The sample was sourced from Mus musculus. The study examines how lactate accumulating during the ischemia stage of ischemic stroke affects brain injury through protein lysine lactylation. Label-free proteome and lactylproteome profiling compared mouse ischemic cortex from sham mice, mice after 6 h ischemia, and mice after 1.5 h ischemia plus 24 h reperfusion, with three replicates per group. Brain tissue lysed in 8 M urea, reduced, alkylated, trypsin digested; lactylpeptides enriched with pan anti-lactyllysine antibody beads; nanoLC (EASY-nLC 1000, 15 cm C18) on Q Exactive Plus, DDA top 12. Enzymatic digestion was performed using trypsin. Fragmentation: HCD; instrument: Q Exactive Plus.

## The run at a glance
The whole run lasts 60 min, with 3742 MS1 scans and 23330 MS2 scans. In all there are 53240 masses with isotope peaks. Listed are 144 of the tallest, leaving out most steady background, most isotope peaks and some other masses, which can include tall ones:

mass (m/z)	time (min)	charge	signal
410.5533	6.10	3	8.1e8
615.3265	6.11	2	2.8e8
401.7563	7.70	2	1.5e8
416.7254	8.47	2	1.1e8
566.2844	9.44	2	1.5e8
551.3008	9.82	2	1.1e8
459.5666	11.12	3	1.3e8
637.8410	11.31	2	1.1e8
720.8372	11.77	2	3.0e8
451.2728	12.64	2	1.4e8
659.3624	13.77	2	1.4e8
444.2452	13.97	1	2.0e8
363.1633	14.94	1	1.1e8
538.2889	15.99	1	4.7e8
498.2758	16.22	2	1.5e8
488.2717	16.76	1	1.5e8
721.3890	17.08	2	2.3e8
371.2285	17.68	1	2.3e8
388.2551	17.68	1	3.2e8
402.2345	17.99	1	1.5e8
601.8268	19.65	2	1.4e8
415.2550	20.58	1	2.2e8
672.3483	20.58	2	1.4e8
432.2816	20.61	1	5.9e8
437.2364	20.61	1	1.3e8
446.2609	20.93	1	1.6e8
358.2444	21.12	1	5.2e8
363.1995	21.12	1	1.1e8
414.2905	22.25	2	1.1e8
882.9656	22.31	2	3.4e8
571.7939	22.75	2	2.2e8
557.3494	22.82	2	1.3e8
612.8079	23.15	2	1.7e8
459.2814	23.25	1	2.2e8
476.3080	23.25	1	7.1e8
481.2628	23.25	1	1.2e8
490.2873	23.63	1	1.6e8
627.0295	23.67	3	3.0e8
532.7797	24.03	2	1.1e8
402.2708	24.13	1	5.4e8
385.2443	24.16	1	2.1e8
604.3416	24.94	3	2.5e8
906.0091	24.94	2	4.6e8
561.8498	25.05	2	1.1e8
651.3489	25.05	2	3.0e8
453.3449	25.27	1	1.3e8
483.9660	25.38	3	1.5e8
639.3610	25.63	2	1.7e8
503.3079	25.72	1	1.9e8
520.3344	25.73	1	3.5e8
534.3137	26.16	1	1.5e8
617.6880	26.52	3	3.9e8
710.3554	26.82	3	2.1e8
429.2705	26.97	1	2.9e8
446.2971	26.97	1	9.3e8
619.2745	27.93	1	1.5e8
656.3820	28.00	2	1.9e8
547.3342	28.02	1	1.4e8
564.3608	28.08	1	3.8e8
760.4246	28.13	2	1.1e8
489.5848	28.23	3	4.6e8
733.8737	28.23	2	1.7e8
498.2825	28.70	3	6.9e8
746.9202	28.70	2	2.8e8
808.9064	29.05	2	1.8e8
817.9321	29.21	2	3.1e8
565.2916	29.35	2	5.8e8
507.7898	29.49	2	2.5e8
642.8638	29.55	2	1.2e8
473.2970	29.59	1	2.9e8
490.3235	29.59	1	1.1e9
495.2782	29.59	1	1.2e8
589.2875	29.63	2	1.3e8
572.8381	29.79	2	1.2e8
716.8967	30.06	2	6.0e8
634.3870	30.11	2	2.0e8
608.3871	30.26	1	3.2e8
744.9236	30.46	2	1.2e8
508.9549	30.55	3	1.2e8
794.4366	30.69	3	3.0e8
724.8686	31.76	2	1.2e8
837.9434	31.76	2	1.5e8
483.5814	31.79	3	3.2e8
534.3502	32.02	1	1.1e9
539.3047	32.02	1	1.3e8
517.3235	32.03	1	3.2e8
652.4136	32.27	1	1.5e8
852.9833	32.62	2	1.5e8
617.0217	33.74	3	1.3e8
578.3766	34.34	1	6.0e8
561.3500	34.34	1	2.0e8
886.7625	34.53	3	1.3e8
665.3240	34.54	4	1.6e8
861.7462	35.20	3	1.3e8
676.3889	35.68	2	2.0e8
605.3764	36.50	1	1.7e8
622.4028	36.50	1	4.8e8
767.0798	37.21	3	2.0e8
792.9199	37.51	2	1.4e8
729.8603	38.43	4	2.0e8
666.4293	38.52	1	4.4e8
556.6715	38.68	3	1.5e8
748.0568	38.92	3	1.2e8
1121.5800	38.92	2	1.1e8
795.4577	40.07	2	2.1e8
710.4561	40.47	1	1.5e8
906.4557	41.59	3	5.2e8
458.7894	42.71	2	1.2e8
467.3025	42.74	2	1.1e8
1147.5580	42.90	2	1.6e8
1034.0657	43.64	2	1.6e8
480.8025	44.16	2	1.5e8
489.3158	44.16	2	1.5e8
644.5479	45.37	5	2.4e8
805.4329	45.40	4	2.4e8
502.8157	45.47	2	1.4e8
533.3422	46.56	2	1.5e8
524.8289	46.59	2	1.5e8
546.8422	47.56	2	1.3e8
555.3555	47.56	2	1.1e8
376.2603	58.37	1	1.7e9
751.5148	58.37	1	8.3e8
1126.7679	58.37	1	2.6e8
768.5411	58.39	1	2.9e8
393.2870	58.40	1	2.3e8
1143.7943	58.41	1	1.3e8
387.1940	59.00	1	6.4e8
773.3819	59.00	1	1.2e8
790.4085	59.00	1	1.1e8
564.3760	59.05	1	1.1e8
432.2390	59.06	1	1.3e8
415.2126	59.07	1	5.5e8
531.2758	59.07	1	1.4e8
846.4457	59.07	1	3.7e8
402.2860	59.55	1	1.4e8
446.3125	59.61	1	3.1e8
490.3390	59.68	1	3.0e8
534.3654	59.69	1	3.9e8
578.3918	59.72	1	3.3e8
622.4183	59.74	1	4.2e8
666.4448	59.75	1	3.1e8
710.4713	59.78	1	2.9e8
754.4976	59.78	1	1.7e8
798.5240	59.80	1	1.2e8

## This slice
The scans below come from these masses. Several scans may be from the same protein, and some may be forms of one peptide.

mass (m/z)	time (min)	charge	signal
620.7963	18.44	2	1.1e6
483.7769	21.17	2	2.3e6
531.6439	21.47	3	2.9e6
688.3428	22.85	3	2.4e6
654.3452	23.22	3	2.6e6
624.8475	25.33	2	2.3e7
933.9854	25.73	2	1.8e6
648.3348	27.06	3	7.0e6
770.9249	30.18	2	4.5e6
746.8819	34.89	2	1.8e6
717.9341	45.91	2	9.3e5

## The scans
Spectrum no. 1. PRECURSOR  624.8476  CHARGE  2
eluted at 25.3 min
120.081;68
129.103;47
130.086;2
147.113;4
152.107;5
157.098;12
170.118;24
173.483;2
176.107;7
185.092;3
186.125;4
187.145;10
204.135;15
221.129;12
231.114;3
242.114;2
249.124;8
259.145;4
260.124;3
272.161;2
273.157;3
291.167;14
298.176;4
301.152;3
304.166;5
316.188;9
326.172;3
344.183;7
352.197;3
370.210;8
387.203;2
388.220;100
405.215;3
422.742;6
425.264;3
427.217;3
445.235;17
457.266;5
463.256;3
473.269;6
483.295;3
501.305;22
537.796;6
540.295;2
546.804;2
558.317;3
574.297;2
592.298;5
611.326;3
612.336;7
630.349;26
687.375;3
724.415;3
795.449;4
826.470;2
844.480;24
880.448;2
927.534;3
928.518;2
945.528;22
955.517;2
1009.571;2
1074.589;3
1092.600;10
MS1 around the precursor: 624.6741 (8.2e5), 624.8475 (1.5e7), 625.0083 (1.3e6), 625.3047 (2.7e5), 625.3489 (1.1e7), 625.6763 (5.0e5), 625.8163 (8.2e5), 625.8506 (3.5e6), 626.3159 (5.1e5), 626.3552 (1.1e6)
Interpreted peaks: 147.113 (y1); 204.135 (y2); 291.167 (y3); 388.220 (y4); 501.305 (y5); 630.349 (y6); 844.480 (y7); 422.742 (y7^2+); 945.528 (y8); 473.269 (y8^2+); 1092.600 (y9); 546.804 (y9^2+); 157.098 (b2); 304.166 (b3); 405.215 (b4); 130.086 (y1-NH3); 186.125 (y2-H2O); 273.157 (y3-H2O); 370.210 (y4-H2O); 483.295 (y5-H2O); 612.336 (y6-H2O); 826.470 (y7-H2O); 1074.589 (y9-H2O); 537.796 (y9-H2O^2+); 387.203 (b4-H2O); 129.103 (a2); 185.092 (internal PS); 221.129 (internal FT-CO); 231.114 (internal FT-H2O); 242.114 (internal PSG); 249.124 (internal FT); 298.176 (internal LPS); 316.188 (internal TK(+86.04)); 326.172 (internal K(+86.04)E-H2O); 344.183 (internal K(+86.04)E); 427.217 (internal ELPS); 457.266 (internal K(+86.04)EL); 463.256 (internal FTK(+86.04)); 558.317 (internal TK(+86.04)EL); 592.298 (internal FTK(+86.04)E); 120.081 (F immonium)
Possible identities: {"GVFTK(+86.04)ELPSGK": "fairly high"}
Source protein: Peroxiredoxin-6 (Prdx6, O08709)

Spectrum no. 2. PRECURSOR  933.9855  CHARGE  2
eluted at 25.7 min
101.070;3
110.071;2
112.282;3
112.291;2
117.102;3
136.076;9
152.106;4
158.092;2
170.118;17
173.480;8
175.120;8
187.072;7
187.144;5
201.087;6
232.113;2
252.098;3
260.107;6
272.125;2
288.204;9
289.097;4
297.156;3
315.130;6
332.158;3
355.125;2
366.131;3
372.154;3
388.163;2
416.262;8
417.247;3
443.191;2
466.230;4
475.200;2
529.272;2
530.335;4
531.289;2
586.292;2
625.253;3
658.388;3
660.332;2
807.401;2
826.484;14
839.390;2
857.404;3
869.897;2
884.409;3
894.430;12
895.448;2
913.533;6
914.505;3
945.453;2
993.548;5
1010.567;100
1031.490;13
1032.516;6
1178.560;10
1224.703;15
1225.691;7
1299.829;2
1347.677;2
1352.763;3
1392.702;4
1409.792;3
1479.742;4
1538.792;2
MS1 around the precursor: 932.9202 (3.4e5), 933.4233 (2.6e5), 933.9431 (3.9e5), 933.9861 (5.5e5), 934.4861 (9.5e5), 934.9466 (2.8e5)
Interpreted peaks: 175.120 (y1); 288.204 (y2); 417.247 (y3); 530.335 (y4); 658.388 (y5); 826.484 (y7); 1010.567 (y9); 1224.703 (y10); 1352.763 (y11); 1409.792 (y12); 201.087 (b2); 272.125 (b3); 857.404 (b8); 158.092 (y1-NH3); 993.548 (y9-NH3); 625.253 (b7-H2O); 839.390 (b8-H2O); 187.072 (internal GE); 297.156 (internal PAQ); 315.130 (internal EGQ); 372.154 (internal GEGQ); 101.070 (Q immonium)
Possible identities: {"AEAGEGQK(+86.04)PSPAQLELR": "fairly high"}
Source protein: Pyridoxal kinase (Pdxk, Q8K183)

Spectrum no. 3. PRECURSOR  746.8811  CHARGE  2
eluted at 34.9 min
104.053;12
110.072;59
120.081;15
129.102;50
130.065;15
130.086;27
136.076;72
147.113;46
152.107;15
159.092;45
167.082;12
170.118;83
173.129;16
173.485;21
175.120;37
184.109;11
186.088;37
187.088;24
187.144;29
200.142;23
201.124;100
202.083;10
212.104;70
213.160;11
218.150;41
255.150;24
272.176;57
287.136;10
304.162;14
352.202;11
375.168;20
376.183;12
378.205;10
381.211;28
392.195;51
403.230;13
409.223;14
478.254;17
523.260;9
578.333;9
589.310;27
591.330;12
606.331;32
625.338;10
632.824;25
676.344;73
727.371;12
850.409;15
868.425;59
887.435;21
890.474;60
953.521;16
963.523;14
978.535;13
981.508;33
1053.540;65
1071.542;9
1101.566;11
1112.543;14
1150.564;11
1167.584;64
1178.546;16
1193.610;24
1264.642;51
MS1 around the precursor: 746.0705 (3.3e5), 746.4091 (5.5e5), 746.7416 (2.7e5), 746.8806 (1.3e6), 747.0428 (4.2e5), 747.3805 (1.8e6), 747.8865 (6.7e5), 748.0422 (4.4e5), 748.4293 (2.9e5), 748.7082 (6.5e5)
Interpreted peaks: 175.120 (y1); 304.162 (y2); 403.230 (y3); 589.310 (y4); 676.344 (y5); 890.474 (y6); 1053.540 (y7); 1167.584 (y8); 1264.642 (y9); 632.824 (y9^2+); 287.136 (y2-NH3); 1150.564 (y8-NH3); 201.124 (a2); 375.168 (internal PNY); 136.076 (Y immonium); 159.092 (W immonium)
Possible identities: {"DIPNYK(+86.04)SWVER": "fairly high"}
Source protein: Plexin-A1 (Plxna1, P70206) (or a close relative)

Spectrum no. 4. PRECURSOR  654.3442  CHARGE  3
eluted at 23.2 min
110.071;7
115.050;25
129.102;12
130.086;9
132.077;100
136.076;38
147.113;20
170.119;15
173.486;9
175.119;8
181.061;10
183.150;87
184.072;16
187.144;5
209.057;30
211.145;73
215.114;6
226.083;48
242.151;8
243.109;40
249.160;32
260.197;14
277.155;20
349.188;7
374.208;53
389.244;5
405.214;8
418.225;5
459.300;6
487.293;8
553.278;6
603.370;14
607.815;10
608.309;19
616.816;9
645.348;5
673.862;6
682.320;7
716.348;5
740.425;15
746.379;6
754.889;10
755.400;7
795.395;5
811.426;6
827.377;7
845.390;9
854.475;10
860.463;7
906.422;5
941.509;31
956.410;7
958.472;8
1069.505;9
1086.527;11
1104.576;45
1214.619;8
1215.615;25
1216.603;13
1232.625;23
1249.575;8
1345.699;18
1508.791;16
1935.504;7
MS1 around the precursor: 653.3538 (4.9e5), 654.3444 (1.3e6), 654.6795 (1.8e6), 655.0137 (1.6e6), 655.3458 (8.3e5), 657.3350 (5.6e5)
Interpreted peaks: 147.113 (y1); 260.197 (y2); 389.244 (y3); 603.370 (y4); 740.425 (y5); 854.475 (y6); 941.509 (y7); 1104.576 (y8); 1232.625 (y9); 616.816 (y9^2+); 1345.699 (y10); 1508.791 (y11); 754.889 (y11^2+); 811.426 (y12^2+); 243.109 (b2); 129.102 (y1-H2O); 130.086 (y1-NH3); 1214.619 (y9-H2O); 1215.615 (y9-NH3); 607.815 (y9-H2O^2+); 608.309 (y9-NH3^2+); 746.379 (y11-NH3^2+); 226.083 (b2-NH3); 215.114 (a2); 183.150 (internal PI-CO); 211.145 (internal PI); 242.151 (internal IQ); 249.160 (internal IY-CO); 277.155 (internal IY); 374.208 (internal PIY); 405.214 (internal YIQ); 487.293 (internal PIYI); 553.278 (internal SNHK(+86.04)); 110.071 (H immonium); 136.076 (Y immonium)
Possible identities: {"NQPIYIQYSNHK(+86.04)ELK": "fairly high"}
Source protein: Polypyrimidine tract-binding protein 2 (Ptbp2, Q91Z31)

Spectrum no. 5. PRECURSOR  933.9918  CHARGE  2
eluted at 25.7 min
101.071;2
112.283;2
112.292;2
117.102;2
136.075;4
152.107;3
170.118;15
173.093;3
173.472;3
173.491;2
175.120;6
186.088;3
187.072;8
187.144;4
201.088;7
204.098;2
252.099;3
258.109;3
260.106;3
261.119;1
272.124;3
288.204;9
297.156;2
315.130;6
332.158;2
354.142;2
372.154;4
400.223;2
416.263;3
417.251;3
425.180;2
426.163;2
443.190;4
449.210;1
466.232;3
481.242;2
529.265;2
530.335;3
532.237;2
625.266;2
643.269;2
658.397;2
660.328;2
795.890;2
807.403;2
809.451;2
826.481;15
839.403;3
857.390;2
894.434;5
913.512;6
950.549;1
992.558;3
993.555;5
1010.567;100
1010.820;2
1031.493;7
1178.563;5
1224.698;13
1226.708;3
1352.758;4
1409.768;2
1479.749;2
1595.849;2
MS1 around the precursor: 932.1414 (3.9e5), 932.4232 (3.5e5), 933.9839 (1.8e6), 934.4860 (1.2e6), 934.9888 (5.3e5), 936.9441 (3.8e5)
Same precursor as scan 2 and at about the same time. The peaks in common include scan 2's y3, y4, y5, y7, y9, y10, y11 and y12.
Interpreted peaks: 175.120 (y1); 288.204 (y2); 417.251 (y3); 530.335 (y4); 658.397 (y5); 826.481 (y7); 913.512 (y8); 1010.567 (y9); 1224.698 (y10); 1352.758 (y11); 1409.768 (y12); 1595.849 (y14); 201.088 (b2); 272.124 (b3); 643.269 (b7); 400.223 (y3-NH3); 809.451 (y7-NH3); 992.558 (y9-H2O); 625.266 (b7-H2O); 839.403 (b8-H2O); 173.093 (a2); 186.088 (internal GQ); 187.072 (internal GE); 258.109 (internal EAG); 297.156 (internal PAQ); 315.130 (internal EGQ); 372.154 (internal GEGQ); 481.242 (internal PSPAQ); 529.265 (internal EGQK(+86.04)); 101.071 (Q immonium)
Possible identities: {"AEAGEGQK(+86.04)PSPAQLELR": "fairly high"}
Source protein: Pyridoxal kinase (Pdxk, Q8K183)

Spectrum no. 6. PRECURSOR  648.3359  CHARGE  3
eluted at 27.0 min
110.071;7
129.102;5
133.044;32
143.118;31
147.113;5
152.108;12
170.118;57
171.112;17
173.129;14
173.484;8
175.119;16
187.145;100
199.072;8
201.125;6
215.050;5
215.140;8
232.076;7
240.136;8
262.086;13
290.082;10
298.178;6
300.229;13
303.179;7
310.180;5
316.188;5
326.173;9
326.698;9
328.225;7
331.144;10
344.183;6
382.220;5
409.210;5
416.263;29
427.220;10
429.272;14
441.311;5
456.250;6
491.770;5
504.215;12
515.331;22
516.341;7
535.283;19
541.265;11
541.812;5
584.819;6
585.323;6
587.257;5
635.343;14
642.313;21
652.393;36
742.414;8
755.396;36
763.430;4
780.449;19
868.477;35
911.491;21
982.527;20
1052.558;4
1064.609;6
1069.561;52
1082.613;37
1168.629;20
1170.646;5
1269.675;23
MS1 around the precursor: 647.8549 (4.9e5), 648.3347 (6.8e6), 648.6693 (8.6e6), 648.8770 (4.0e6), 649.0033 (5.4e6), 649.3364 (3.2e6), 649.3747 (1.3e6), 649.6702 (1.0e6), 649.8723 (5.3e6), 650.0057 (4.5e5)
Interpreted peaks: 175.119 (y1); 303.179 (y2); 416.263 (y3); 515.331 (y4); 652.393 (y5); 326.698 (y5^2+); 780.449 (y6); 911.491 (y7); 456.250 (y7^2+); 982.527 (y8); 491.770 (y8^2+); 1069.561 (y9); 535.283 (y9^2+); 1168.629 (y10); 584.819 (y10^2+); 1269.675 (y11); 635.343 (y11^2+); 742.414 (y12^2+); 171.112 (b2); 331.144 (b3); 763.430 (y6-NH3); 143.118 (a2); 173.129 (internal TV-CO); 201.125 (internal TV); 232.076 (internal AC(+57.02)); 262.086 (internal C(+57.02)E-CO); 290.082 (internal C(+57.02)E); 298.178 (internal K(+86.04)T-H2O); 316.188 (internal K(+86.04)T); 326.173 (internal EK(+86.04)-H2O); 344.183 (internal EK(+86.04)); 504.215 (internal C(+57.02)EK(+86.04)); 110.071 (H immonium); 133.044 (C(cam) immonium); 585.323 (y10^2+ isotope)
Possible identities: {"VAC(+57.02)EK(+86.04)TVSAMQHVLQR": "fairly high"}
Source protein: Pyridoxal kinase (Pdxk, Q8K183)

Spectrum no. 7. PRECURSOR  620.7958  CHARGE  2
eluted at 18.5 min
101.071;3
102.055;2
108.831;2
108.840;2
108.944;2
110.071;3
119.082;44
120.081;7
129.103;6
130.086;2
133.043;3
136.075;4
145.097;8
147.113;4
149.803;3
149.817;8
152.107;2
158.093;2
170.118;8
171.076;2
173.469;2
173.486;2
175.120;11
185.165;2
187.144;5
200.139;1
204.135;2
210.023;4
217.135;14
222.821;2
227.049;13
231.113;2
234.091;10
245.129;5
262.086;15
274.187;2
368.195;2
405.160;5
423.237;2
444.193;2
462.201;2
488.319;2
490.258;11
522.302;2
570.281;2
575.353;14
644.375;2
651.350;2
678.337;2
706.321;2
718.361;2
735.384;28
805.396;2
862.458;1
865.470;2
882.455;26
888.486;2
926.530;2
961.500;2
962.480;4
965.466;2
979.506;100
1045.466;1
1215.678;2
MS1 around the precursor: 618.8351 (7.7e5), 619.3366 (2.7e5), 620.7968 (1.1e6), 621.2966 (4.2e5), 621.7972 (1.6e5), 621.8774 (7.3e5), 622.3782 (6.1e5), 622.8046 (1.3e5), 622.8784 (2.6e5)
Interpreted peaks: 175.120 (y1); 274.187 (y2); 488.319 (y3); 575.353 (y4); 735.384 (y5); 368.195 (y5^2+); 882.455 (y6); 979.506 (y7); 490.258 (y7^2+); 570.281 (y8^2+); 262.086 (b2); 158.093 (y1-NH3); 718.361 (y5-NH3); 961.500 (y7-H2O); 962.480 (y7-NH3); 234.091 (a2); 217.135 (internal PF-CO); 245.129 (internal PF); 405.160 (internal C(+57.02)PF); 444.193 (internal C(+57.02)SK(+86.04)-H2O); 462.201 (internal C(+57.02)SK(+86.04)); 706.321 (internal PFC(+57.02)SK(+86.04)); 805.396 (internal PFC(+57.02)SK(+86.04)V); 120.081 (F immonium); 133.043 (C(cam) immonium)
Possible identities: {"TC(+57.02)PFC(+57.02)SK(+86.04)VR": "fairly high"}
Source protein: Prostaglandin E synthase 2 (Ptges2, Q8BWM0)

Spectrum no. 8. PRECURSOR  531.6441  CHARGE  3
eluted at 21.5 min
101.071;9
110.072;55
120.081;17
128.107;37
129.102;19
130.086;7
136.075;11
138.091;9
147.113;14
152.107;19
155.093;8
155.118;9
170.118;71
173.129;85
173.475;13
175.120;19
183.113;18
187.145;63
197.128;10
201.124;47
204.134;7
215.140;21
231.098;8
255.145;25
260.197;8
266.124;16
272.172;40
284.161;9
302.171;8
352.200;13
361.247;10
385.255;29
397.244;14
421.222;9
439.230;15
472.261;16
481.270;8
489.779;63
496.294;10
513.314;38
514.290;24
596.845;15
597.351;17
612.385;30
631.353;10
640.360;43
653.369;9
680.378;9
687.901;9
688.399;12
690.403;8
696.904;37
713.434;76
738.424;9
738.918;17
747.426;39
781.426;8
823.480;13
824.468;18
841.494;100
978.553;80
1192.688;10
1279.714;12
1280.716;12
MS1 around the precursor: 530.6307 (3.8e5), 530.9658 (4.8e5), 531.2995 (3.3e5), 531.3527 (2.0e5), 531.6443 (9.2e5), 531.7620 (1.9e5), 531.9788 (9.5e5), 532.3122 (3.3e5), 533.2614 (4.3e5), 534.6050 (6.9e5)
Interpreted peaks: 175.120 (y1); 272.172 (y2); 385.255 (y3); 513.314 (y4); 612.385 (y5); 713.434 (y6); 841.494 (y7); 978.553 (y8); 489.779 (y8^2+); 1192.688 (y9); 596.845 (y9^2+); 1279.714 (y10); 640.360 (y10^2+); 696.904 (y11^2+); 747.426 (y12^2+); 201.124 (b2); 255.145 (y2-NH3); 496.294 (y4-NH3); 823.480 (y7-H2O); 824.468 (y7-NH3); 481.270 (y8-NH3^2+); 631.353 (y10-H2O^2+); 687.901 (y11-H2O^2+); 738.424 (y12-H2O^2+); 738.918 (y12-NH3^2+); 183.113 (b2-H2O); 173.129 (a2); 187.145 (internal TL-CO); 197.128 (internal TL-H2O); 215.140 (internal TL); 266.124 (internal HQ); 284.161 (internal SK(+86.04)-H2O); 302.171 (internal SK(+86.04)); 352.200 (internal K(+86.04)H); 421.222 (internal SK(+86.04)H-H2O); 439.230 (internal SK(+86.04)H); 101.071 (Q immonium); 110.072 (H immonium); 597.351 (y9^2+ isotope); 688.399 (y11-H2O^2+ isotope); 1280.716 (y10 isotope)
Possible identities: {"VTLSK(+86.04)HQTVQLPR": "fairly high"}
Source protein: Polypyrimidine tract-binding protein 2 (Ptbp2, Q91Z31)

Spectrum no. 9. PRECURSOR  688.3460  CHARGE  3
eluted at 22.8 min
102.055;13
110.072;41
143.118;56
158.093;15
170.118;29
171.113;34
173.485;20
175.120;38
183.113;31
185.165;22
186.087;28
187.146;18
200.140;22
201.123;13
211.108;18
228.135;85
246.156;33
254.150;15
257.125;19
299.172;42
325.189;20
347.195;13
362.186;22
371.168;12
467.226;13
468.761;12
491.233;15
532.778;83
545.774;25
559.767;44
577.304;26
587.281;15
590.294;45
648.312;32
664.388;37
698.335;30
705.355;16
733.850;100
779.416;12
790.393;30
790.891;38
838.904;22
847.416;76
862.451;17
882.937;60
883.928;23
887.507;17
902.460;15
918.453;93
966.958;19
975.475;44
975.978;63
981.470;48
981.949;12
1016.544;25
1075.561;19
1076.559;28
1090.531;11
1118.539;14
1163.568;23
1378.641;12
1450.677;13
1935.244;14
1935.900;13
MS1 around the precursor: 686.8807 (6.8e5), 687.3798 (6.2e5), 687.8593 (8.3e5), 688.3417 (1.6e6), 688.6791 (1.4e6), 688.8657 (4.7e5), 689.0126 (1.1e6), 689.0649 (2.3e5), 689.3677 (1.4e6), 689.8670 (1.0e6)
Interpreted peaks: 175.120 (y1); 664.388 (y5); 779.416 (y6); 532.778 (y8^2+); 590.294 (y9^2+); 698.335 (y11^2+); 733.850 (y12^2+); 790.393 (y13^2+); 847.416 (y14^2+); 882.937 (y15^2+); 918.453 (y16^2+); 975.475 (y17^2+); 228.135 (b2); 299.172 (b3); 158.093 (y1-NH3); 1378.641 (y11-NH3); 838.904 (y14-NH3^2+); 966.958 (y17-NH3^2+); 211.108 (b2-NH3); 467.226 (b5-NH3); 981.470 (b10-H2O); 200.140 (a2); 186.087 (internal NA); 257.125 (internal NAA); 371.168 (internal NAAN); 102.055 (E immonium); 790.891 (y13^2+ isotope); 975.978 (y17^2+ isotope)
Possible identities: {"INAANIATDDERDK(+86.04)FAGR": "fairly high"}
Source protein: Sodium/potassium-transporting ATPase subunit beta-2 (Atp1b2, P14231)

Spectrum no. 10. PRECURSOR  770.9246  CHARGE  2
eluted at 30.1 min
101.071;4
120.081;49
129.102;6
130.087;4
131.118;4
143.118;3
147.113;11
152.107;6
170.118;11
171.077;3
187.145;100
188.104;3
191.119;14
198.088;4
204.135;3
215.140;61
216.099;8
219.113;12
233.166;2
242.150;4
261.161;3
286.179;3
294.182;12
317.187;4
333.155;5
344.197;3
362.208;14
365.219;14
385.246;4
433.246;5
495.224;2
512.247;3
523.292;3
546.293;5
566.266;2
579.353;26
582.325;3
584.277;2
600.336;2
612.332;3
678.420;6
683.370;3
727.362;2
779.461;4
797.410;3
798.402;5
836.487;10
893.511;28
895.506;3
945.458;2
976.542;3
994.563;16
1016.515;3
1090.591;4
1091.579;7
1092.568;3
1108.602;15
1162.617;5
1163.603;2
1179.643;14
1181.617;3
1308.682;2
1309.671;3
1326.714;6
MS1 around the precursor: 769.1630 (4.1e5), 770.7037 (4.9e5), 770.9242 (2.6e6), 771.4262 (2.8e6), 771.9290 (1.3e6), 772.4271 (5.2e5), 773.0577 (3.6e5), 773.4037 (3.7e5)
Interpreted peaks: 147.113 (y1); 294.182 (y2); 365.219 (y3); 579.353 (y4); 678.420 (y5); 779.461 (y6); 836.487 (y7); 893.511 (y8); 994.563 (y9); 1108.602 (y10); 1179.643 (y11); 1326.714 (y12); 215.140 (b2); 362.208 (b3); 433.246 (b4); 129.102 (y1-H2O); 130.087 (y1-NH3); 976.542 (y9-H2O); 1090.591 (y10-H2O); 1091.579 (y10-NH3); 546.293 (y10-NH3^2+); 1162.617 (y11-NH3); 1309.671 (y12-NH3); 344.197 (b3-H2O); 187.145 (a2); 188.104 (internal NT-CO); 191.119 (internal FA-CO); 198.088 (internal NT-H2O); 216.099 (internal NT); 219.113 (internal FA); 233.166 (internal LF-CO); 261.161 (internal LF); 286.179 (internal K(+86.04)A); 333.155 (internal FAN); 385.246 (internal VK(+86.04)A); 120.081 (F immonium)
Possible identities: {"TLFANTGGTVK(+86.04)AFK": "fairly high"}
Source protein: Polypyrimidine tract-binding protein 2 (Ptbp2, Q91Z31)

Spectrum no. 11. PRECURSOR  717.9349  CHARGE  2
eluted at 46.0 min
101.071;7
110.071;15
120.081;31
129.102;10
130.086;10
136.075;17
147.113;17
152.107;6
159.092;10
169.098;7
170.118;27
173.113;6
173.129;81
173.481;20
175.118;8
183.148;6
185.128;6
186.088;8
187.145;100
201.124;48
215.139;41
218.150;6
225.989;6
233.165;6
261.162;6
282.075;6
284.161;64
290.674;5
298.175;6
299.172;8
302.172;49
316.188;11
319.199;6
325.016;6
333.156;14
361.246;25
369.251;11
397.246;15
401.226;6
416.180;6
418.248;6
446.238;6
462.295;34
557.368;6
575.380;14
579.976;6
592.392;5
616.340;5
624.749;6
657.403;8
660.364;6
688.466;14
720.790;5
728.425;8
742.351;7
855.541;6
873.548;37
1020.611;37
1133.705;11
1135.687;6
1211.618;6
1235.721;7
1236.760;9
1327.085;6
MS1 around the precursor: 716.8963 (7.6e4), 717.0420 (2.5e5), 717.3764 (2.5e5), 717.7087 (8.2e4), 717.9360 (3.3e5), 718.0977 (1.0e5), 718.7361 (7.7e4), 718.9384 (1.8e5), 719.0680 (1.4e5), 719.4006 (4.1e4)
Interpreted peaks: 147.113 (y1); 361.246 (y2); 462.295 (y3); 575.380 (y4); 688.466 (y5); 873.548 (y7); 1020.611 (y8); 1133.705 (y9); 201.124 (b2); 302.172 (b3); 129.102 (y1-H2O); 130.086 (y1-NH3); 557.368 (y4-H2O); 855.541 (y7-H2O); 284.161 (b3-H2O); 397.246 (b4-H2O); 173.129 (a2); 186.088 (internal GQ); 187.145 (internal LT-CO); 215.139 (internal LT); 233.165 (internal LF-CO); 261.162 (internal LF); 298.175 (internal TK(+86.04)-H2O); 299.172 (internal GQL); 316.188 (internal TK(+86.04)); 333.156 (internal FGQ); 101.071 (Q immonium); 120.081 (F immonium)
Possible identities: {"SLTLFGQLLTK(+86.04)K": "fairly high"}
Source protein: Plexin-A1 (Plxna1, P70206)

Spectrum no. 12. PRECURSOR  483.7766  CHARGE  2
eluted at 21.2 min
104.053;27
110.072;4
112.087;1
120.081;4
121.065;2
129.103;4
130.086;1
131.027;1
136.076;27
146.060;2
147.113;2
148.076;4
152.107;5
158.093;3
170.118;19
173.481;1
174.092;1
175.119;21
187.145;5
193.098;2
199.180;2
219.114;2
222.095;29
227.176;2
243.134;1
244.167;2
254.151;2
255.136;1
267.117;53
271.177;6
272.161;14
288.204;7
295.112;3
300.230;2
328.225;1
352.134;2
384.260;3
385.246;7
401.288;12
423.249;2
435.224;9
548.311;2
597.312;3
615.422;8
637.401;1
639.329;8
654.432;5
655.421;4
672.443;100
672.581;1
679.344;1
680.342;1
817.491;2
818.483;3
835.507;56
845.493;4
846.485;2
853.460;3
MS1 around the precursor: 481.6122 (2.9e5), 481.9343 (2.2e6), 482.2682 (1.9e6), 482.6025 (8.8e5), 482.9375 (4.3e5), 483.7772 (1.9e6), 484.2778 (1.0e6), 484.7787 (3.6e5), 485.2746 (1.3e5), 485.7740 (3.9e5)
Interpreted peaks: 175.119 (y1); 288.204 (y2); 401.288 (y3); 615.422 (y4); 672.443 (y5); 835.507 (y6); 295.112 (b2); 352.134 (b3); 158.093 (y1-NH3); 271.177 (y2-NH3); 384.260 (y3-NH3); 655.421 (y5-NH3); 818.483 (y6-NH3); 267.117 (a2); 199.180 (internal II-CO); 227.176 (internal II); 244.167 (internal GK(+86.04)-CO); 272.161 (internal GK(+86.04)); 300.230 (internal K(+86.04)I-CO); 328.225 (internal K(+86.04)I); 385.246 (internal GK(+86.04)I); 435.224 (internal YGK(+86.04)); 548.311 (internal YGK(+86.04)I); 104.053 (M immonium); 112.087 (R-NH3 immonium); 136.076 (Y immonium)
Possible identities: {"MYGK(+86.04)IIR": "fairly high"}
Source protein: Polypyrimidine tract-binding protein 2 (Ptbp2, Q91Z31)

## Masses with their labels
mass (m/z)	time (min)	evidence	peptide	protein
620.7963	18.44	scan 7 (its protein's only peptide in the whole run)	TC(+57.02)PFC(+57.02)SK(+86.04)VR	Ptges2 (rests on one peptide)
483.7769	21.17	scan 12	MYGK(+86.04)IIR	Ptbp2
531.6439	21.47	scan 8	VTLSK(+86.04)HQTVQLPR	Ptbp2
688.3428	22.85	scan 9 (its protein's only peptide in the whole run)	INAANIATDDERDK(+86.04)FAGR	Atp1b2 (rests on one peptide)
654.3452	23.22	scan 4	NQPIYIQYSNHK(+86.04)ELK	Ptbp2
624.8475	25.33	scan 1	GVFTK(+86.04)ELPSGK	Prdx6
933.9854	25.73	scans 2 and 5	AEAGEGQK(+86.04)PSPAQLELR	Pdxk
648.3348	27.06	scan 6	VAC(+57.02)EK(+86.04)TVSAMQHVLQR	Pdxk
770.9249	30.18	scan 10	TLFANTGGTVK(+86.04)AFK	Ptbp2
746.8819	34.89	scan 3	DIPNYK(+86.04)SWVER	Plxna1 (or a close relative)
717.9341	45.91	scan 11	SLTLFGQLLTK(+86.04)K	Plxna1

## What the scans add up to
- Scans 2, 5 and 6: 2 peptides of Pyridoxal kinase (Pdxk, Q8K183). These scans cover residues 254-269 and 276-292 of its 312 residues.
- Scans 3 and 11: 2 peptides of Plexin-A1 (Plxna1, P70206). These scans cover residues 1352-1363 and 1803-1813 of its 1894 residues. 1 of the peptides could also come from a close relative.
- Scans 4, 8, 10 and 12: 4 peptides of Polypyrimidine tract-binding protein 2 (Ptbp2, Q91Z31). These scans cover residues 123-137, 400-419 and 473-486 of its 531 residues.